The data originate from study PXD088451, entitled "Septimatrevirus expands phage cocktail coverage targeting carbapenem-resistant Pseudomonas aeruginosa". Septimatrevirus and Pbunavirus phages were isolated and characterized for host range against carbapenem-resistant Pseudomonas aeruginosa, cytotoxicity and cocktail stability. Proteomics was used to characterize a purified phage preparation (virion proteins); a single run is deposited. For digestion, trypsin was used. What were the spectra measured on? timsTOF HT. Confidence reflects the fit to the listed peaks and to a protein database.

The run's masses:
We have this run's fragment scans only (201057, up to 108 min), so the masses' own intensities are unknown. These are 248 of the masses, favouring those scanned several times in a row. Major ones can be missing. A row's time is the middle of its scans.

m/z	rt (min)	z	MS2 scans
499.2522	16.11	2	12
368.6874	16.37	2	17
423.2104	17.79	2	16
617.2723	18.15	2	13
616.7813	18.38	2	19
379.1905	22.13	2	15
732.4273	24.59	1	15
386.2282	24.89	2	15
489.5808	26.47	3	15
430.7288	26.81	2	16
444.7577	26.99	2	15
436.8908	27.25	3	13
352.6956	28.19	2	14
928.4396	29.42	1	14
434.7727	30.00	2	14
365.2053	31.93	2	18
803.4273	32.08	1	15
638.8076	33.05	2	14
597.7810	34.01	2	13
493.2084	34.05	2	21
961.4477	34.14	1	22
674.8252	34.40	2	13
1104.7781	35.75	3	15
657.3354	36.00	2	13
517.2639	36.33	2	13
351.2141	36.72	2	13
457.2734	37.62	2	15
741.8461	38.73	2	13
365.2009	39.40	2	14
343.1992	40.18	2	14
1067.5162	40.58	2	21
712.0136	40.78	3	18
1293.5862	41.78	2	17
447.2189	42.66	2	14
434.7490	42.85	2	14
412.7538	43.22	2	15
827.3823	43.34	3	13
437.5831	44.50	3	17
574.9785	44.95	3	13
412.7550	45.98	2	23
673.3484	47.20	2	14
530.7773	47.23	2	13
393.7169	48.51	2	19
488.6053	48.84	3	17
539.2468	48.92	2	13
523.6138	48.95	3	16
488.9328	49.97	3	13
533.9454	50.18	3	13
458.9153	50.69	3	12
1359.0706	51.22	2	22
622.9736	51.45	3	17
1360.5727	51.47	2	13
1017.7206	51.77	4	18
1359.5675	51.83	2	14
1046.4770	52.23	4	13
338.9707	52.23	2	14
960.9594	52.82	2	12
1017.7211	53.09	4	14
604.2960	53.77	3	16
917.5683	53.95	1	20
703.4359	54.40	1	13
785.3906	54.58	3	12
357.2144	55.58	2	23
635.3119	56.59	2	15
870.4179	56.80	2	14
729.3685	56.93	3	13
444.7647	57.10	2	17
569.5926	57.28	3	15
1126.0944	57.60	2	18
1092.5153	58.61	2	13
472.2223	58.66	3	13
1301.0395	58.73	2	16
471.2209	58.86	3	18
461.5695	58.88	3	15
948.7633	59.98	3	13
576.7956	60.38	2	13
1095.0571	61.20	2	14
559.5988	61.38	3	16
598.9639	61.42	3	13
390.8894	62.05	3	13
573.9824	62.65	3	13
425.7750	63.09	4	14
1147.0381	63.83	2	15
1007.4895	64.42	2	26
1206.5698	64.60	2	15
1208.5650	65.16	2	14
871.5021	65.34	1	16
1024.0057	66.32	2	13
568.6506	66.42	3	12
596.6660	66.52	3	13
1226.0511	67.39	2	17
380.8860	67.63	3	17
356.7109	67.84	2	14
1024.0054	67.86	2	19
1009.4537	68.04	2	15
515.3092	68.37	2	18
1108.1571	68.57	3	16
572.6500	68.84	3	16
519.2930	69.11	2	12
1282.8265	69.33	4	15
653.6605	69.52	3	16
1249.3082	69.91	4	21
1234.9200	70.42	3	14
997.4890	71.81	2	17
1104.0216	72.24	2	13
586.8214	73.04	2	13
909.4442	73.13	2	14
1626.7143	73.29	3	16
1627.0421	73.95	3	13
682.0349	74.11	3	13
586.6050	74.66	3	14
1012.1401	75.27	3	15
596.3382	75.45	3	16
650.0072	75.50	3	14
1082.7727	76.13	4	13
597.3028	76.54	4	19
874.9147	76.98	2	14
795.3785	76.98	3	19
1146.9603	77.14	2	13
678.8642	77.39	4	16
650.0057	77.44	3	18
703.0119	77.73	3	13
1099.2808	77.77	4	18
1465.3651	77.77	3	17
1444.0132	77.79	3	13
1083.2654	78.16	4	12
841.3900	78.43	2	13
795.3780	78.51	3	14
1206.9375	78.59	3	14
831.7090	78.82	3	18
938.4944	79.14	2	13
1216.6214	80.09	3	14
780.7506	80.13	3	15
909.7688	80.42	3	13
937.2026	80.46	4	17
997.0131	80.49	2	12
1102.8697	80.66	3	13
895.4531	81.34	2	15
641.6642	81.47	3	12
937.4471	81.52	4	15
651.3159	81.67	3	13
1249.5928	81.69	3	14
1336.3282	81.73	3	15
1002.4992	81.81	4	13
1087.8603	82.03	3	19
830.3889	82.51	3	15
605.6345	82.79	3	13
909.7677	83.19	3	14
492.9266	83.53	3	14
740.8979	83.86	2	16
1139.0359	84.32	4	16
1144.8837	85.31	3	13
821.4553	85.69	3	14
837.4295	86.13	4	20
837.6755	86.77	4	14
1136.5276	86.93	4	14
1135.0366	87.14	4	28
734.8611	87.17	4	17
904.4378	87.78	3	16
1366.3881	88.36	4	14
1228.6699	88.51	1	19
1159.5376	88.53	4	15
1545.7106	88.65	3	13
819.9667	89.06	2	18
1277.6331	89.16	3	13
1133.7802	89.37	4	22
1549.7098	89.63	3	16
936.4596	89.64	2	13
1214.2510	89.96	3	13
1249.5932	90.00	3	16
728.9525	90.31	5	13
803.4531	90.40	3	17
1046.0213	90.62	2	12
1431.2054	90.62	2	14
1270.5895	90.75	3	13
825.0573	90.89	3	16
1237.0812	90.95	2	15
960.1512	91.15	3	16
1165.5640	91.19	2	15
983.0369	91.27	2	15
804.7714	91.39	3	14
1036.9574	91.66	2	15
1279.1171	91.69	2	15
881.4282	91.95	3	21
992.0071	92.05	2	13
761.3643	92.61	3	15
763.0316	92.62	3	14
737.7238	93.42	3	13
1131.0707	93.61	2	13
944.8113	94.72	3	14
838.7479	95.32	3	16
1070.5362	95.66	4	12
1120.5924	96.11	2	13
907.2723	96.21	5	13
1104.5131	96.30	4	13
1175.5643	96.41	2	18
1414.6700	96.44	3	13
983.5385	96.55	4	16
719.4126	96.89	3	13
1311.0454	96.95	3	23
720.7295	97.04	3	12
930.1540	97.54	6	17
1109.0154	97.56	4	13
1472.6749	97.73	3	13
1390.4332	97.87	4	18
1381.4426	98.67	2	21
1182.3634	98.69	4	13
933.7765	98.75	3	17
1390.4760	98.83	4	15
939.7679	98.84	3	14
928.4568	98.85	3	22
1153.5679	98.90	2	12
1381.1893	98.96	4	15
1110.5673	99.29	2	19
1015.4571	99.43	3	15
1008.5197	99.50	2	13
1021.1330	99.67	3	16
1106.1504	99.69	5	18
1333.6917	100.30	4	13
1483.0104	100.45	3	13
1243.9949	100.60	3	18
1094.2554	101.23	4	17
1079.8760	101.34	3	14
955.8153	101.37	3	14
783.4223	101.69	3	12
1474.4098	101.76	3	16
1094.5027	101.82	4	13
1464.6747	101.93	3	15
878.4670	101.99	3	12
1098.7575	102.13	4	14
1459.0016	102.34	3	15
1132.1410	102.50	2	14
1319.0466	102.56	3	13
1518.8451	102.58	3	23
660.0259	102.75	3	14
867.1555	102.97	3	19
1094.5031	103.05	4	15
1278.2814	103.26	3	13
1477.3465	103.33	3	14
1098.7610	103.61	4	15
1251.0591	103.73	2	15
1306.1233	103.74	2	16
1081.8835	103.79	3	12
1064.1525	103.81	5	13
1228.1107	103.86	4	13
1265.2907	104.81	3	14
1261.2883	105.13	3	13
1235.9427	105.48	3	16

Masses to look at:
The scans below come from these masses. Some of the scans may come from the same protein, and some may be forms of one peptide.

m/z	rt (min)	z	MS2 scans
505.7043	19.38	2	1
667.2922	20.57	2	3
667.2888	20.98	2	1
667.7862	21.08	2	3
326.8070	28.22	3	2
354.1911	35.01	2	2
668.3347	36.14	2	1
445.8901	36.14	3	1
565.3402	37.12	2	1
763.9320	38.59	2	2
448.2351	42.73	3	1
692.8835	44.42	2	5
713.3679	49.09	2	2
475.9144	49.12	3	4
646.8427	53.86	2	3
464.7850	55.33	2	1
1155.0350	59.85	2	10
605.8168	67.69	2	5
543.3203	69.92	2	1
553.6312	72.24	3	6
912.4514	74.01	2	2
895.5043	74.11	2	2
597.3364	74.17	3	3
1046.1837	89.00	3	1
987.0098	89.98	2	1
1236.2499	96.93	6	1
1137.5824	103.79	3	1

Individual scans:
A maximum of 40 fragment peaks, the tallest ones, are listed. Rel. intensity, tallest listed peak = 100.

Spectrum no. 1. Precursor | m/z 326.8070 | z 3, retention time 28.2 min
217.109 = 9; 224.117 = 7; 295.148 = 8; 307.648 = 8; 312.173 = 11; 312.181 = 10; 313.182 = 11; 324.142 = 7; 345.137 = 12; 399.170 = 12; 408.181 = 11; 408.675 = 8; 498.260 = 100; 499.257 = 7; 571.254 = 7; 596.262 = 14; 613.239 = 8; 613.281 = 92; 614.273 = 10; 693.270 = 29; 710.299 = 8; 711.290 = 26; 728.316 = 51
Top hit: YSDDWHR (secure, 99%)
Peak annotations: 312.181 [y2] | 498.260 [y3] | 613.281 [y4] | 728.316 [y5] | 408.181 [y6++] | 295.148 [y2-NH3] | 596.262 [y4-NH3] | 710.299 [y5-H2O] | 711.290 [y5-NH3] | 399.170 [y6-H2O++]

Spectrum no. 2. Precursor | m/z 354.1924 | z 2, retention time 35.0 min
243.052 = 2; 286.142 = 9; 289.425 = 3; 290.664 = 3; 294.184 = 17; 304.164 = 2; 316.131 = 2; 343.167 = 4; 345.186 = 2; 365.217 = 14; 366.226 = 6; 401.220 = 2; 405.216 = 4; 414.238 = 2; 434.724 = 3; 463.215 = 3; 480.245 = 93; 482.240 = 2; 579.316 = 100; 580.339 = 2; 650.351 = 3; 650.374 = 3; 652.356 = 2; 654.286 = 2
Top hit: GAVDAFK (probable, 95%)
Peak annotations: 294.184 [y2] | 365.217 [y3] | 480.245 [y4] | 579.316 [y5] | 650.351 [y6] | 343.167 [b4] | 463.215 [y4-NH3] | 345.186 [prec-H2O++] | 286.142 [internal AVD]

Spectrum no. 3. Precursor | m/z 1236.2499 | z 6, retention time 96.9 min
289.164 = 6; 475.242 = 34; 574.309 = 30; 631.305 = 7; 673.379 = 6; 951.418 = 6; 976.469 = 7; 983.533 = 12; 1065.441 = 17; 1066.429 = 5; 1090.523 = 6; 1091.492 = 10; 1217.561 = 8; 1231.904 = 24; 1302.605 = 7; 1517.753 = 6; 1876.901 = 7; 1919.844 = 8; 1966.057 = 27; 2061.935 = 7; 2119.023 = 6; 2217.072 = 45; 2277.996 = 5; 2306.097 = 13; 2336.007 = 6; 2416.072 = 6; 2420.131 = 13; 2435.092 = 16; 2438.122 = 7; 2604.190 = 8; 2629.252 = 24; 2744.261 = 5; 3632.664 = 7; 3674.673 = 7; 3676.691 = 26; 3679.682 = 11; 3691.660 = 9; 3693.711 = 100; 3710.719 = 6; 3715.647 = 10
Top hit: none found

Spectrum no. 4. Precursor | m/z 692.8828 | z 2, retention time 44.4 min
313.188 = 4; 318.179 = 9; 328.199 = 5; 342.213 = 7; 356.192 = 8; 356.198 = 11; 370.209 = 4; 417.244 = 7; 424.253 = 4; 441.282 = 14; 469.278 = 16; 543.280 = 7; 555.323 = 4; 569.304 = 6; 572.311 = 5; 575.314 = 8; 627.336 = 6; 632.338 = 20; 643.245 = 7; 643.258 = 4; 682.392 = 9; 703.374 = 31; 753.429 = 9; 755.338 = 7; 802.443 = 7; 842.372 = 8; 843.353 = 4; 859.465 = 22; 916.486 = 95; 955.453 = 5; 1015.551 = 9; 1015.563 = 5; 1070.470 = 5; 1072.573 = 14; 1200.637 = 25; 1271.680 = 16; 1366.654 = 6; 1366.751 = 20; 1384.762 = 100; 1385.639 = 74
Top hit: IAGAGVGGVAGSAVGGGK (secure, 99%)
Peak annotations: 318.179 [y4] | 417.244 [y5] | 575.314 [y7] | 632.338 [y8] | 703.374 [y9] | 802.443 [y10] | 859.465 [y11] | 916.486 [y12] | 1015.551 [y13] | 1072.573 [y14] | 572.311 [y15++] | 1200.637 [y16] | 1271.680 [y17] | 313.188 [b4] | 370.209 [b5] | 469.278 [b6] | 682.392 [b9] | 753.429 [b10] | 627.336 [y17-H2O++] | 342.213 [a5] | 441.282 [a6] | 1384.762 [prec]

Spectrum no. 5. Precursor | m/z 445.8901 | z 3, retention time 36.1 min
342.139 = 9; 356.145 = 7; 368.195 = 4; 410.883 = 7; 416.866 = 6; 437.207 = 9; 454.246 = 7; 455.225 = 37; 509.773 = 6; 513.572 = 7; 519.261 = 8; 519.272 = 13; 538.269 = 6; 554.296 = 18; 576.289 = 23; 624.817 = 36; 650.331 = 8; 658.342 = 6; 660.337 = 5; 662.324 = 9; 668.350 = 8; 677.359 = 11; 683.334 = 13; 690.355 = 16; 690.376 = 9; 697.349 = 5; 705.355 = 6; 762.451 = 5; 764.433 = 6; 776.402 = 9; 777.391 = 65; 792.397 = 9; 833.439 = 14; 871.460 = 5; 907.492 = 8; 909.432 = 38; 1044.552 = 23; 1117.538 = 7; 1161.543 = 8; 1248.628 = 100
Top hit: SPNKPEEVLHAD (secure, 99%)
Peak annotations: 342.139 [y3] | 455.225 [y4] | 554.296 [y5] | 683.334 [y6] | 909.432 [y8] | 519.272 [y9++] | 576.289 [y10++] | 1248.628 [y11] | 624.817 [y11++] | 437.207 [y4-H2O] | 356.145 [internal PEE] | 705.355 [internal PEEVLH]

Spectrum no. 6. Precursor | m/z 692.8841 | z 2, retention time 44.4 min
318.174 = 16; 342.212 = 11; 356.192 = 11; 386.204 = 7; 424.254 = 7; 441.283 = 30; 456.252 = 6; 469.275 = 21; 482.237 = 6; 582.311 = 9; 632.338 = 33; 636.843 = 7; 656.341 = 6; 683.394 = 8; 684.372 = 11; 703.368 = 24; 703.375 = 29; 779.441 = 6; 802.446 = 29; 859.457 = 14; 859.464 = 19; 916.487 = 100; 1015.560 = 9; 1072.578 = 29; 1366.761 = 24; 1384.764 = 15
Same precursor as scan 4 and at about the same time. Recurring here: scan 4's y4, y8, y9, y10, y11, y12, y13 and y14.
Top hit: IAGAGVGGVAGSAVGGGK (probable, 90%)
Peak annotations: 318.174 [y4] | 632.338 [y8] | 703.375 [y9] | 802.446 [y10] | 859.464 [y11] | 916.487 [y12] | 1015.560 [y13] | 1072.578 [y14] | 469.275 [b6] | 441.283 [a6] | 684.372 [prec-NH3++] | 1384.764 [prec]

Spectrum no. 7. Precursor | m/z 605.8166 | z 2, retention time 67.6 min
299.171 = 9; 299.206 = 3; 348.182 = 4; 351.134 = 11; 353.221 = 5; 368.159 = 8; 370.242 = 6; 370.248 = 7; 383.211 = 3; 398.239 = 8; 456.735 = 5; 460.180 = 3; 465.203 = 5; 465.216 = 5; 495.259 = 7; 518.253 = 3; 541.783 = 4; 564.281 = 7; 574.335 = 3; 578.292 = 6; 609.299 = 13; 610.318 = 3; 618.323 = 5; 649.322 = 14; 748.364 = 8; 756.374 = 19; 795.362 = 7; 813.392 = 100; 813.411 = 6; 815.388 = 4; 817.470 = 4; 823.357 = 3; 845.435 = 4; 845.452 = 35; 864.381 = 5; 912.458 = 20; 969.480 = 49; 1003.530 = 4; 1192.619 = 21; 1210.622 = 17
Top hit: AGLGVGFNFGGSK (secure, 99%)
Peak annotations: 348.182 [y4] | 495.259 [y5] | 609.299 [y6] | 756.374 [y7] | 813.392 [y8] | 912.458 [y9] | 456.735 [y9++] | 969.480 [y10] | 541.783 [y11++] | 299.171 [b4] | 398.239 [b5] | 845.435 [b9-H2O] | 370.248 [a5] | 1210.622 [prec]

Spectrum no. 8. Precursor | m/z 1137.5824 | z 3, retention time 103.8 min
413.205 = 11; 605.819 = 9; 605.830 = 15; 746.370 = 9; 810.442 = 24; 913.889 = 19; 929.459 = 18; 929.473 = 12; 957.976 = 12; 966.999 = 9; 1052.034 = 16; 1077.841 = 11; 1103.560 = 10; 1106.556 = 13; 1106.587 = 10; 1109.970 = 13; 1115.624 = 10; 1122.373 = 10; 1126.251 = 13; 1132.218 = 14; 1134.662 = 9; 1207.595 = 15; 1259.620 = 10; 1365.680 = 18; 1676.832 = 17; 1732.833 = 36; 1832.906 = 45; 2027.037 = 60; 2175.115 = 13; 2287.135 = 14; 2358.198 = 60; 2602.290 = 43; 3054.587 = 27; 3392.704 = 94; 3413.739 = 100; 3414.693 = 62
Top hit: LPGDLSTTGSPAISSQYGVTLGTTAWELDLFGR (uncertain, 55%)
Peak annotations: 1106.556 [y9] | 1207.595 [y10] | 1365.680 [y12] | 2027.037 [y18] | 929.459 [b10] | 1732.833 [b18] | 2287.135 [b24-H2O] | 2358.198 [b25-H2O]

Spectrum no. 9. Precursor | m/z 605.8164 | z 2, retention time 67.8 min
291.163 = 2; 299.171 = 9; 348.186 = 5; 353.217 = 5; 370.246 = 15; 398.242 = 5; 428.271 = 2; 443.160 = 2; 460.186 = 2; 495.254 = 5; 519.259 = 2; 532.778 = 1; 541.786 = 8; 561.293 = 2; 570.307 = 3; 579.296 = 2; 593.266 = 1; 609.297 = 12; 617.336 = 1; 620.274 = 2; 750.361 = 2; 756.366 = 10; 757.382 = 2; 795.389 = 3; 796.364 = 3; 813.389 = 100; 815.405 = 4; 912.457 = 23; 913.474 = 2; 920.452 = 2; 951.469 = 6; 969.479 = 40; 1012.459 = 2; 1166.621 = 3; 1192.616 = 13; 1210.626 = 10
The same precursor as scan 7 and at about the same time. The peaks in common include scan 7's y4, y5, y6, y7, y8, y9, y10 and y11++.
Top hit: AGLGVGFNFGGSK (secure, 99%)
Peak annotations: 291.163 [y3] | 348.186 [y4] | 495.254 [y5] | 609.297 [y6] | 756.366 [y7] | 813.389 [y8] | 912.457 [y9] | 969.479 [y10] | 541.786 [y11++] | 299.171 [b4] | 398.242 [b5] | 920.452 [b10] | 796.364 [y8-NH3] | 951.469 [y10-H2O] | 532.778 [y11-H2O++] | 561.293 [y12-H2O++] | 370.246 [a5] | 1210.626 [prec]

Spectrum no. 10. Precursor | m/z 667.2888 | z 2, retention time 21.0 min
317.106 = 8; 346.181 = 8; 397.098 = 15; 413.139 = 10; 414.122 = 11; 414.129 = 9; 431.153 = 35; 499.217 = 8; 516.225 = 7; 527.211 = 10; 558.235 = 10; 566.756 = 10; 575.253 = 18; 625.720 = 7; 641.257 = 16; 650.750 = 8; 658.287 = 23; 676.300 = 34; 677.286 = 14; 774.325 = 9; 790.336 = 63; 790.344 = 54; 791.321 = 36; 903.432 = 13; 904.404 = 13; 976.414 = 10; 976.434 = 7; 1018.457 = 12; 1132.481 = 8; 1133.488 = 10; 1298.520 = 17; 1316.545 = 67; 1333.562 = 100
Top hit: SNNDINTNDGNR (secure, 99%)
Peak annotations: 346.181 [y3] | 575.253 [y5] | 676.300 [y6] | 790.344 [y7] | 903.432 [y8] | 1018.457 [y9] | 1132.481 [y10] | 566.756 [y10++] | 431.153 [b4] | 658.287 [b6] | 558.235 [y5-NH3] | 413.139 [b4-H2O] | 414.129 [b4-NH3] | 527.211 [b5-NH3] | 641.257 [b6-NH3] | 1133.488 [y10 iso1]

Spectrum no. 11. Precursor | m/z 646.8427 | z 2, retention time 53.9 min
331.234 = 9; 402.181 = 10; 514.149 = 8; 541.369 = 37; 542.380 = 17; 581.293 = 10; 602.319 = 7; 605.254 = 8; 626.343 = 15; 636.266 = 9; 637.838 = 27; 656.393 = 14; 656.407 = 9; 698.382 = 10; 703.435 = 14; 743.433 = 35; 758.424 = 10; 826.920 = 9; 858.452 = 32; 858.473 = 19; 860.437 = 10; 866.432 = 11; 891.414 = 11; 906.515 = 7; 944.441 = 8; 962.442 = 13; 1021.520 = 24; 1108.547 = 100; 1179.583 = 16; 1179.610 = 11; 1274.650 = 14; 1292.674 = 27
Top hit: IASYDSDPLIAK (secure, 99%)
Peak annotations: 331.234 [y3] | 541.369 [y5] | 656.393 [y6] | 743.433 [y7] | 858.452 [y8] | 1021.520 [y9] | 1108.547 [y10] | 1179.583 [y11] | 962.442 [b9] | 581.293 [y11-H2O++] | 944.441 [b9-H2O] | 637.838 [prec-H2O++] | 1292.674 [prec]

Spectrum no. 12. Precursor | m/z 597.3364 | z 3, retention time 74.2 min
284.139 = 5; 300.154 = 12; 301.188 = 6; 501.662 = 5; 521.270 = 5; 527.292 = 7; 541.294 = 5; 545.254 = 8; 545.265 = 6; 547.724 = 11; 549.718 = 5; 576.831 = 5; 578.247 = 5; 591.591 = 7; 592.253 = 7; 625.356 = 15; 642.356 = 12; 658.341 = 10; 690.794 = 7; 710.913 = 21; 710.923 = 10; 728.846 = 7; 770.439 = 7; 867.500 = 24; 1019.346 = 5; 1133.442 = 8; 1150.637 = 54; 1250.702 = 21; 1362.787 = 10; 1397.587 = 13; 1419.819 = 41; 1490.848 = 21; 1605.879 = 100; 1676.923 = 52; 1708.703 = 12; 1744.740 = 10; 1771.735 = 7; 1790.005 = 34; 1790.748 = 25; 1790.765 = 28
Top hit: LADAGLVPWPKPGELAR (secure, 99%)
Peak annotations: 642.356 [y6] | 770.439 [y7] | 867.500 [y8] | 527.292 [y9++] | 1150.637 [y10] | 625.356 [y11++] | 1362.787 [y12] | 1419.819 [y13] | 1490.848 [y14] | 1605.879 [y15] | 1676.923 [y16] | 300.154 [b3] | 541.294 [b6] | 1790.005 [prec] | 284.139 [internal PW]

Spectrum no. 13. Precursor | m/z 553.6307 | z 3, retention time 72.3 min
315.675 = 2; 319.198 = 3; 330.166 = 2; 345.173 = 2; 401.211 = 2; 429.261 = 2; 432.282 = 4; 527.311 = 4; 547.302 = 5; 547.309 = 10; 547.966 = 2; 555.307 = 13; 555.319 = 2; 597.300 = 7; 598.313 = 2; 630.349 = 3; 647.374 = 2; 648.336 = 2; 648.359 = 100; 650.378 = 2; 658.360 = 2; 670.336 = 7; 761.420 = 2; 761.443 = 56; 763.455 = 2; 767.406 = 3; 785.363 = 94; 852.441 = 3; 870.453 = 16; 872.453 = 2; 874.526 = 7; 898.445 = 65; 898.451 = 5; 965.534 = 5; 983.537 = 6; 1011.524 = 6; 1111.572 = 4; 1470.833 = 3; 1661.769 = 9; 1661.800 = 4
Top hit: no confident match

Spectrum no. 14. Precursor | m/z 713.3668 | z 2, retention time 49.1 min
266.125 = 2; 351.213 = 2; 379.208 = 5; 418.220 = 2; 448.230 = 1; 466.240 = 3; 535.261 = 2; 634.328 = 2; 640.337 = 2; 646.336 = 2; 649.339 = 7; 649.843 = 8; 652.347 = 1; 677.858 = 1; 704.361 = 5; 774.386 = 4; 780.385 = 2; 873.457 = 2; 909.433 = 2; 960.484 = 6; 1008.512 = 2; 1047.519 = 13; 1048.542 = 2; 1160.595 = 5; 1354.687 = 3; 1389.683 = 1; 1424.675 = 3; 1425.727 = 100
Top hit: AGHISSVQEVWGR (secure, 99%)
Peak annotations: 418.220 [y3] | 646.336 [y5] | 774.386 [y6] | 873.457 [y7] | 960.484 [y8] | 1047.519 [y9] | 1160.595 [y10] | 649.339 [y11++] | 1354.687 [y12] | 677.858 [y12++] | 266.125 [b3] | 379.208 [b4] | 466.240 [b5] | 652.347 [b7] | 780.385 [b8] | 909.433 [b9] | 1008.512 [b10] | 640.337 [y11-H2O++] | 448.230 [b5-H2O] | 535.261 [b6-H2O] | 634.328 [b7-H2O] | 351.213 [a4] | 704.361 [prec-H2O++] | 1425.727 [prec] | 649.843 [y11++ iso1]

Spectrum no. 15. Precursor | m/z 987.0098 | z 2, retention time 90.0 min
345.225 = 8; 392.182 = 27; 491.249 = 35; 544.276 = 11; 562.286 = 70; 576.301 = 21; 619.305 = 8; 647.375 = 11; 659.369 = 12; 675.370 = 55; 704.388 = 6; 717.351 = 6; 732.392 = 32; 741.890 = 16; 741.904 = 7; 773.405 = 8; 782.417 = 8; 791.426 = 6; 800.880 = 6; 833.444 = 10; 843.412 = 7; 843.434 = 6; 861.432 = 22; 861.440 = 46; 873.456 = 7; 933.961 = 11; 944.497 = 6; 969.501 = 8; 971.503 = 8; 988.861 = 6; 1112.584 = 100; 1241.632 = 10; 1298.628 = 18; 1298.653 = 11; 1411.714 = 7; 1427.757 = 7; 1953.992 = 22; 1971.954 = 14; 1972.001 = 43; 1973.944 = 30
Top hit: DLYVALGEPLENGAWAVR (secure, 99%)
Peak annotations: 345.225 [y3] | 659.369 [y6] | 773.405 [y7] | 1112.584 [y10] | 1241.632 [y11] | 1298.653 [y12] | 1411.714 [y13] | 741.890 [y14++] | 791.426 [y15++] | 392.182 [b3] | 491.249 [b4] | 562.286 [b5] | 675.370 [b6] | 732.392 [b7] | 861.432 [b8] | 782.417 [y15-H2O++] | 544.276 [b5-H2O] | 843.434 [b8-H2O] | 647.375 [a6] | 833.444 [a8]

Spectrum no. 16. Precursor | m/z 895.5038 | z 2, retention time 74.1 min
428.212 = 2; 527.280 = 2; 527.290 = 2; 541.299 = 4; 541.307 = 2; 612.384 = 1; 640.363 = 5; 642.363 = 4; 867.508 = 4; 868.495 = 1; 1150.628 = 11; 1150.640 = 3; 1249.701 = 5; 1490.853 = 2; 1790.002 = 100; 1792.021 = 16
The same neutral mass as scan 12, at another charge and at about the same time. Recurring here: that scan's b6, y6, y8, y9++, y10 and y14.
Top hit: LADAGLVPWPKPGELAR (probable, 90%)
Peak annotations: 642.363 [y6] | 867.508 [y8] | 527.290 [y9++] | 1150.640 [y10] | 1249.701 [y11] | 1490.853 [y14] | 428.212 [b5] | 541.299 [b6] | 640.363 [b7] | 1790.002 [prec]

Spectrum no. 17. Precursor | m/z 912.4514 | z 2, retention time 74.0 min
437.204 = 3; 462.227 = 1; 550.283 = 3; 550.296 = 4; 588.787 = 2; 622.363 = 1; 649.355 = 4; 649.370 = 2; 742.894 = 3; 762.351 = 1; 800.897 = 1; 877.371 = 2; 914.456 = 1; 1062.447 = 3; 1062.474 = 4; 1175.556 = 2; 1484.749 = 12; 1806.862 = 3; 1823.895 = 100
Top hit: [Gln->pyro-Glu]-QLDPLVIGQDHYDTAR (secure, 99%)
Peak annotations: 462.227 [y4] | 762.351 [y6] | 877.371 [y7] | 1062.447 [y9] | 1175.556 [y10] | 1484.749 [y13] | 437.204 [b4] | 550.283 [b5] | 649.355 [b6] | 1823.895 [prec]

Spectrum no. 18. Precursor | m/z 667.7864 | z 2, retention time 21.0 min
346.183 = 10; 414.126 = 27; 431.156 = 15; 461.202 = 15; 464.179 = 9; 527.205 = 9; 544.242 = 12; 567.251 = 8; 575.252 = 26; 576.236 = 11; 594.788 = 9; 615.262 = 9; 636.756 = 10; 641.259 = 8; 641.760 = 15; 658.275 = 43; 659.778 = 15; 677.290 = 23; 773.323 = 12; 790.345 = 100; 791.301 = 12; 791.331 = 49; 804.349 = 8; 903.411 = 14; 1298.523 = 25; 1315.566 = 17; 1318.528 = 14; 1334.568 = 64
Relative to scan 10, the neutral mass is about 1.00 Da heavier. The peaks in common include that scan's b4, b6 and y3. Shifted by that mass, divided by the ion's charge: scan 10's y5 to 576.236, y6 to 677.290, y7 to 791.331, y10++ to 567.251.
Top hit: SNNDINTN[Deamidated]DGNR (favoured, 75%); else SNNDINTNDGN[Deamidated]R (outside chance, 10%)
Too few site-determining ions to place the modification firmly.
Peak annotations, taking the likeliest candidate: 346.183 [y3] | 461.202 [y4] | 576.236 [y5] | 677.290 [y6] | 791.331 [y7] | 567.251 [y10++] | 431.156 [b4] | 544.242 [b5] | 658.275 [b6] | 773.323 [y7-H2O] | 615.262 [y11-H2O++] | 414.126 [b4-NH3] | 527.205 [b5-NH3] | 641.259 [b6-NH3] | 1334.568 [prec]

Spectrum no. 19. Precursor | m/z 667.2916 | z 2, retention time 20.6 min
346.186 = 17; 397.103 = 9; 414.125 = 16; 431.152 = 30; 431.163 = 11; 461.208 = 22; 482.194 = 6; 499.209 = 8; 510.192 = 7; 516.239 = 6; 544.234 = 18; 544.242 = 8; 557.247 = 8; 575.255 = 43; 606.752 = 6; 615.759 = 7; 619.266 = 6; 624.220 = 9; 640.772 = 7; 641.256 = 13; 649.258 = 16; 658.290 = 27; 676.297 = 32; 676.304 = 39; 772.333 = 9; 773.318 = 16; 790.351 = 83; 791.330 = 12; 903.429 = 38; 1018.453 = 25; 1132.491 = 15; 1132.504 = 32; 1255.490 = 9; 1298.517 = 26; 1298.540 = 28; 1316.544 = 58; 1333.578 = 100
Same precursor as scan 10 and at about the same time. Shared peaks include that scan's b6, y3, y5, y6, y7, y8, y9 and y10.
Top hit: SNNDINTNDGNR (secure, 99%)
Peak annotations: 346.186 [y3] | 461.208 [y4] | 575.255 [y5] | 676.304 [y6] | 790.351 [y7] | 903.429 [y8] | 1018.453 [y9] | 1132.504 [y10] | 431.152 [b4] | 544.234 [b5] | 658.290 [b6] | 557.247 [y5-H2O] | 772.333 [y7-H2O] | 773.318 [y7-NH3] | 414.125 [b4-NH3] | 641.256 [b6-NH3] | 516.239 [a5] | 1333.578 [prec]

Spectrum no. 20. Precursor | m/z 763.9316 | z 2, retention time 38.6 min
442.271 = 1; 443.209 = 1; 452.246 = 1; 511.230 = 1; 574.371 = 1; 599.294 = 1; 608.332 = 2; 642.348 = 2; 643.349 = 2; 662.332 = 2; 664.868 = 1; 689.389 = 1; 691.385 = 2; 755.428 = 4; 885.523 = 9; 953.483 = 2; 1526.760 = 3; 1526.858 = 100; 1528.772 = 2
Top hit: AKLEAEPVDTGLRK (probable, 90%)
Peak annotations: 574.371 [y5] | 689.389 [y6] | 885.523 [y8] | 442.271 [b4] | 642.348 [b6] | 953.483 [b9] | 755.428 [prec-NH3++] | 1526.858 [prec]

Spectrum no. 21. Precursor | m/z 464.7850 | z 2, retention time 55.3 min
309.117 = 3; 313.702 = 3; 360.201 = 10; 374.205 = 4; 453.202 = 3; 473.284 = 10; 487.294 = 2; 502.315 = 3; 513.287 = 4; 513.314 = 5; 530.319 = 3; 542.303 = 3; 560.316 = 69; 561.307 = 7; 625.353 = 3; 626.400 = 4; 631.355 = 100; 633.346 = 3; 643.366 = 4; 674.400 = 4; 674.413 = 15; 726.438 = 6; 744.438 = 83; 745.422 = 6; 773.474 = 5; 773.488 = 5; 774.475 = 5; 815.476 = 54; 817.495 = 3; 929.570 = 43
Top hit: LALASLANR (secure, 99%)
Peak annotations: 360.201 [y3] | 473.284 [y4] | 560.316 [y5] | 631.355 [y6] | 744.438 [y7] | 815.476 [y8] | 542.303 [y5-H2O]

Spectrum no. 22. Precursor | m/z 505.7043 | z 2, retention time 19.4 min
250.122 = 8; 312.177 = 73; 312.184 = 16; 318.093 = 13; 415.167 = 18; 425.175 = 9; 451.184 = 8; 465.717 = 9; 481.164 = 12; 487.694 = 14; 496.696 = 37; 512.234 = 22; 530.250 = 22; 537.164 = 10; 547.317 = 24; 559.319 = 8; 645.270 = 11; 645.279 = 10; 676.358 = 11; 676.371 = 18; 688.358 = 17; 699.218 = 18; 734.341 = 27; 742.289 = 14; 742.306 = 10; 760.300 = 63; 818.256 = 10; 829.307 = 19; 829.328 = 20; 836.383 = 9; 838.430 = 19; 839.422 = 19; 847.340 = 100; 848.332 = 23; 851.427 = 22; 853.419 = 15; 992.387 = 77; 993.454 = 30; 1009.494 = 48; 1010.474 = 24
Relative to scan 1, this peptide measures about 31.99 Da heavier. Shared peaks include scan 1's y2. Moved by the same mass: scan 1's y3 to 530.250, y4 to 645.270, y5 to 760.300.
Top hit: YSDDW[Dioxidation]HR (probable, 90%)
Peak annotations: 312.177 [y2] | 530.250 [y3] | 645.270 [y4] | 760.300 [y5] | 847.340 [y6] | 481.164 [b4] | 699.218 [b5] | 512.234 [y3-H2O] | 742.289 [y5-H2O] | 829.328 [y6-H2O] | 415.167 [y6-H2O++] | 496.696 [prec-H2O++] | 318.093 [internal SDD]

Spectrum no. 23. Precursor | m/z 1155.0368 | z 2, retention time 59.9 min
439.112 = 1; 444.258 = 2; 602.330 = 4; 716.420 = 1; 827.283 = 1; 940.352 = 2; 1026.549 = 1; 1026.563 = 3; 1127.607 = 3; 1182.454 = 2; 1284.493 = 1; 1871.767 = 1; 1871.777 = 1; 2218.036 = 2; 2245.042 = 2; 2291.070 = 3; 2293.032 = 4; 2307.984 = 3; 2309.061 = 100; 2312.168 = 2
Top hit: unidentified

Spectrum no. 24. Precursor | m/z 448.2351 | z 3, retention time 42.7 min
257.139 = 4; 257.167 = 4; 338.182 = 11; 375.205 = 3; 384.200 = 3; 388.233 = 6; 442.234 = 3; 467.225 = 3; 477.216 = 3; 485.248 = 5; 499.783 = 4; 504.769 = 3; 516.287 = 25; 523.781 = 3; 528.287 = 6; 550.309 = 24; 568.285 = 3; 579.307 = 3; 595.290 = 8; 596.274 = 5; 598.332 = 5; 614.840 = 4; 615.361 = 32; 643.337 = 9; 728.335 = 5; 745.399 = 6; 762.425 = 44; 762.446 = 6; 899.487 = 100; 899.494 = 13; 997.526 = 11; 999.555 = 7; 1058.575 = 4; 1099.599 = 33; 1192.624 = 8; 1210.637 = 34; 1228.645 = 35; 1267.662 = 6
Top hit: GGETVHFVQNVR (secure, 99%)
Peak annotations: 388.233 [y3] | 516.287 [y4] | 615.361 [y5] | 762.425 [y6] | 899.487 [y7] | 499.783 [y8++] | 1099.599 [y9] | 550.309 [y9++] | 1228.645 [y10] | 643.337 [y11++] | 728.335 [b7] | 598.332 [y5-NH3] | 745.399 [y6-NH3] | 1210.637 [y10-H2O] | 1267.662 [y11-H2O] | 442.234 [prec-H2O+++] | 338.182 [internal TVH] | 375.205 [internal FVQ] | 467.225 [internal ETVH] | 485.248 [internal TVHF]

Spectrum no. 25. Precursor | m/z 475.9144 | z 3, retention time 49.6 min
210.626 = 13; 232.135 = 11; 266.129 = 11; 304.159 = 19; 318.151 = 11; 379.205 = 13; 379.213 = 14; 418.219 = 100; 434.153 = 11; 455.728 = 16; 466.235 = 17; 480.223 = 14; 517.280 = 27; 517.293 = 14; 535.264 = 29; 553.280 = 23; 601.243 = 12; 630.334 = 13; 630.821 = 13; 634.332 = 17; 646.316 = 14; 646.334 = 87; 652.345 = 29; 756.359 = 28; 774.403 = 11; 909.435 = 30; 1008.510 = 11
The same neutral mass as scan 14, at another charge. The peaks in common include scan 14's b4, b5, b7, b9, b10, y3, y5 and y6.
Top hit: AGHISSVQEVWGR (secure, 99%)
Peak annotations: 418.219 [y3] | 517.293 [y4] | 646.334 [y5] | 774.403 [y6] | 266.129 [b3] | 379.205 [b4] | 466.235 [b5] | 553.280 [b6] | 652.345 [b7] | 909.435 [b9] | 1008.510 [b10] | 535.264 [b6-H2O] | 634.332 [b7-H2O]

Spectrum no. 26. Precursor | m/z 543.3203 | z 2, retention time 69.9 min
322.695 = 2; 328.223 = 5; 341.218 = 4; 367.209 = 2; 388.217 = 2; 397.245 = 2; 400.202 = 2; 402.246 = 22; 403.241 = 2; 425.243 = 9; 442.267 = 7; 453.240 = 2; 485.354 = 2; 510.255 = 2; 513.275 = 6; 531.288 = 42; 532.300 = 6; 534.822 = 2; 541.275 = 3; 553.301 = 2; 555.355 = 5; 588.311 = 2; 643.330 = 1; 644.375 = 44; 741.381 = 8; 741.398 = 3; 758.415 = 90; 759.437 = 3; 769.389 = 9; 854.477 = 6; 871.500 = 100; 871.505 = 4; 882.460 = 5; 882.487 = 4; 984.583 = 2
Top hit: TLLNIEGLGR (secure, 99%)
Peak annotations: 402.246 [y4] | 531.288 [y5] | 644.375 [y6] | 758.415 [y7] | 871.500 [y8] | 984.583 [y9] | 328.223 [b3] | 442.267 [b4] | 555.355 [b5] | 513.275 [y5-H2O] | 741.381 [y7-NH3] | 854.477 [y8-NH3] | 425.243 [b4-NH3] | 341.218 [internal LLN]

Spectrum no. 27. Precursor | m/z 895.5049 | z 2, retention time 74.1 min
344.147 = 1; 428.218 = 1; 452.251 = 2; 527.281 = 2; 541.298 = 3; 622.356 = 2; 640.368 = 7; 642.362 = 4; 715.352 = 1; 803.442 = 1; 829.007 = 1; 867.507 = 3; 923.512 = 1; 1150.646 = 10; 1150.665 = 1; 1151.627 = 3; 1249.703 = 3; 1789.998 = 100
Same precursor as scan 16 and at about the same time. The peaks in common include scan 16's b5, b6, b7, y6, y8, y10 and y11.
Top hit: LADAGLVPWPKPGELAR (probable, 90%)
Peak annotations: 642.362 [y6] | 867.507 [y8] | 1150.646 [y10] | 1249.703 [y11] | 803.442 [y15++] | 428.218 [b5] | 541.298 [b6] | 640.368 [b7] | 923.512 [b9] | 622.356 [b7-H2O] | 1789.998 [prec]

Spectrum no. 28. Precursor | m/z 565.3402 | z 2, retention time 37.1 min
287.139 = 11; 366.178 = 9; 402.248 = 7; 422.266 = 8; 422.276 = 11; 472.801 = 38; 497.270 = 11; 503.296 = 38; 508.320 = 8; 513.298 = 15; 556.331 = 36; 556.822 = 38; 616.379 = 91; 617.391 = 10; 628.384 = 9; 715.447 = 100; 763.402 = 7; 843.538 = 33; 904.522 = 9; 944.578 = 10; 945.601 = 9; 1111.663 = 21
Top hit: NATKVITLNR (secure, 99%)
Peak annotations: 402.248 [y3] | 503.296 [y4] | 616.379 [y5] | 715.447 [y6] | 843.538 [y7] | 422.276 [y7++] | 944.578 [y8] | 472.801 [y8++] | 508.320 [y9++] | 287.139 [b3] | 497.270 [b5-NH3] | 556.331 [prec-H2O++] | 556.822 [prec-NH3++]

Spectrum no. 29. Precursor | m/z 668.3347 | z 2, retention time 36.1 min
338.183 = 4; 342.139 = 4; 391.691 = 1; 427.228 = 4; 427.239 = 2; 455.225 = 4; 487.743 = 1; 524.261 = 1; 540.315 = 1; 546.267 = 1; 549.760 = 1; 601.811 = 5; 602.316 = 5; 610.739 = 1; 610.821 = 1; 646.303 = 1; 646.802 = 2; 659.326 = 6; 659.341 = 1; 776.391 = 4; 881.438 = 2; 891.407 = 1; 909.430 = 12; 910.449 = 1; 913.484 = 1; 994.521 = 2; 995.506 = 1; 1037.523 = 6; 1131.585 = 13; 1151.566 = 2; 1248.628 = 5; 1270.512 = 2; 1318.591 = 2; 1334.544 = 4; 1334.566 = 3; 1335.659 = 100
The same neutral mass as scan 5, in a different charge state and at about the same time. Recurring here: scan 5's y3, y4, y8 and y11.
Top hit: SPNKPEEVLHAD (secure, 99%)
Peak annotations: 342.139 [y3] | 455.225 [y4] | 909.430 [y8] | 1037.523 [y9] | 1151.566 [y10] | 1248.628 [y11] | 427.228 [b4] | 391.691 [b7++] | 881.438 [b8] | 994.521 [b9] | 1131.585 [b10] | 601.811 [b11++] | 891.407 [y8-H2O] | 659.326 [prec-H2O++] | 1335.659 [prec] | 602.316 [b11++ iso1]

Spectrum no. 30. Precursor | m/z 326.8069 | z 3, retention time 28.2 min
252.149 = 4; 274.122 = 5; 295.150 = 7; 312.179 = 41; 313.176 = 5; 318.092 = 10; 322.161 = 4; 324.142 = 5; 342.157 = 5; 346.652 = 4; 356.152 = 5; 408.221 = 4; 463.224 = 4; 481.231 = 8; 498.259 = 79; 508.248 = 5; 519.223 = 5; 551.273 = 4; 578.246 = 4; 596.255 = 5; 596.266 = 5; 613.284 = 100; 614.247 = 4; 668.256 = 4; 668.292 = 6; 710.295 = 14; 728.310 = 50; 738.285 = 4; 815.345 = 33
Same precursor as scan 1 and at about the same time. Recurring here: that scan's y2, y3, y4 and y5.
Top hit: YSDDWHR (secure, 99%)
Peak annotations: 312.179 [y2] | 498.259 [y3] | 613.284 [y4] | 728.310 [y5] | 815.345 [y6] | 295.150 [y2-NH3] | 481.231 [y3-NH3] | 596.255 [y4-NH3] | 710.295 [y5-H2O] | 356.152 [y5-NH3++] | 318.092 [internal SDD]

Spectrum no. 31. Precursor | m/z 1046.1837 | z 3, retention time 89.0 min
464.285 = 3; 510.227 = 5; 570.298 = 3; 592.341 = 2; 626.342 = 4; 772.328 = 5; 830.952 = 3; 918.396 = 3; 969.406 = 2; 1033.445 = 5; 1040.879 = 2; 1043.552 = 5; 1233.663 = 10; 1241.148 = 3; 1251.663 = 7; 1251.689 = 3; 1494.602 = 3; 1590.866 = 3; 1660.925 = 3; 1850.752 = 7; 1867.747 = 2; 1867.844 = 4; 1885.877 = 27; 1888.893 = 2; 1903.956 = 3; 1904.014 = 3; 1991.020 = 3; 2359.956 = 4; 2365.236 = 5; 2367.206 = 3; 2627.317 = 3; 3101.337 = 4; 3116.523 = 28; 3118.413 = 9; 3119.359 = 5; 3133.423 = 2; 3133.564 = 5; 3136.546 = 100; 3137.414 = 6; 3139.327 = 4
Top hit: KQYINLNYTIPLQADQSLNFDFN[Deamidated]GYR (favoured, 80%); else KQYINLNYTIPLQADQSLNFDFNGYR[Deamidated] (outside chance, 5%)
Too few site-determining ions to place the modification firmly.
Peak annotations, taking the likeliest candidate: 510.227 [y4] | 772.328 [y6] | 1033.445 [y8] | 1885.877 [y16] | 1251.663 [b10] | 626.342 [b10++] | 1660.925 [b14] | 830.952 [b14++] | 1904.014 [b16] | 1991.020 [b17] | 2365.236 [b20] | 2627.317 [b22] | 1867.844 [y16-H2O] | 1233.663 [b10-H2O] | 1043.552 [b18-H2O++] | 3136.546 [prec]

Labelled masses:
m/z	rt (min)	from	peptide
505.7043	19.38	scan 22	YSDDW[Dioxidation]HR
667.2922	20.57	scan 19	SNNDINTNDGNR
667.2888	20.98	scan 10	SNNDINTNDGNR
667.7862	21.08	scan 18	SNNDINTN[Deamidated]DGNR (site uncertain)
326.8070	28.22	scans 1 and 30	YSDDWHR
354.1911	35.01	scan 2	GAVDAFK
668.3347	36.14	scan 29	SPNKPEEVLHAD
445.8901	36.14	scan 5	SPNKPEEVLHAD
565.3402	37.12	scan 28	NATKVITLNR
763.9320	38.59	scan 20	AKLEAEPVDTGLRK
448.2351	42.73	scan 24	GGETVHFVQNVR
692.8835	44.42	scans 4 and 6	IAGAGVGGVAGSAVGGGK
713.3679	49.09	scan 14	AGHISSVQEVWGR
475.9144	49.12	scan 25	AGHISSVQEVWGR
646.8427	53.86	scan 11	IASYDSDPLIAK
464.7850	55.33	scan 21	LALASLANR
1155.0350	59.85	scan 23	unlabelled
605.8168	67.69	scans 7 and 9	AGLGVGFNFGGSK
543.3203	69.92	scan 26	TLLNIEGLGR
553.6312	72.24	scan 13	unlabelled
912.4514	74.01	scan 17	[Gln->pyro-Glu]-QLDPLVIGQDHYDTAR
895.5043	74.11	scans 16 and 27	LADAGLVPWPKPGELAR
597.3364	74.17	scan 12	LADAGLVPWPKPGELAR
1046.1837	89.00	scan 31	KQYINLNYTIPLQADQSLNFDFN[Deamidated]GYR (site uncertain)
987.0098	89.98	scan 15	DLYVALGEPLENGAWAVR
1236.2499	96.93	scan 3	unlabelled
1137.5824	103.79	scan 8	LPGDLSTTGSPAISSQYGVTLGTTAWELDLFGR (uncertain)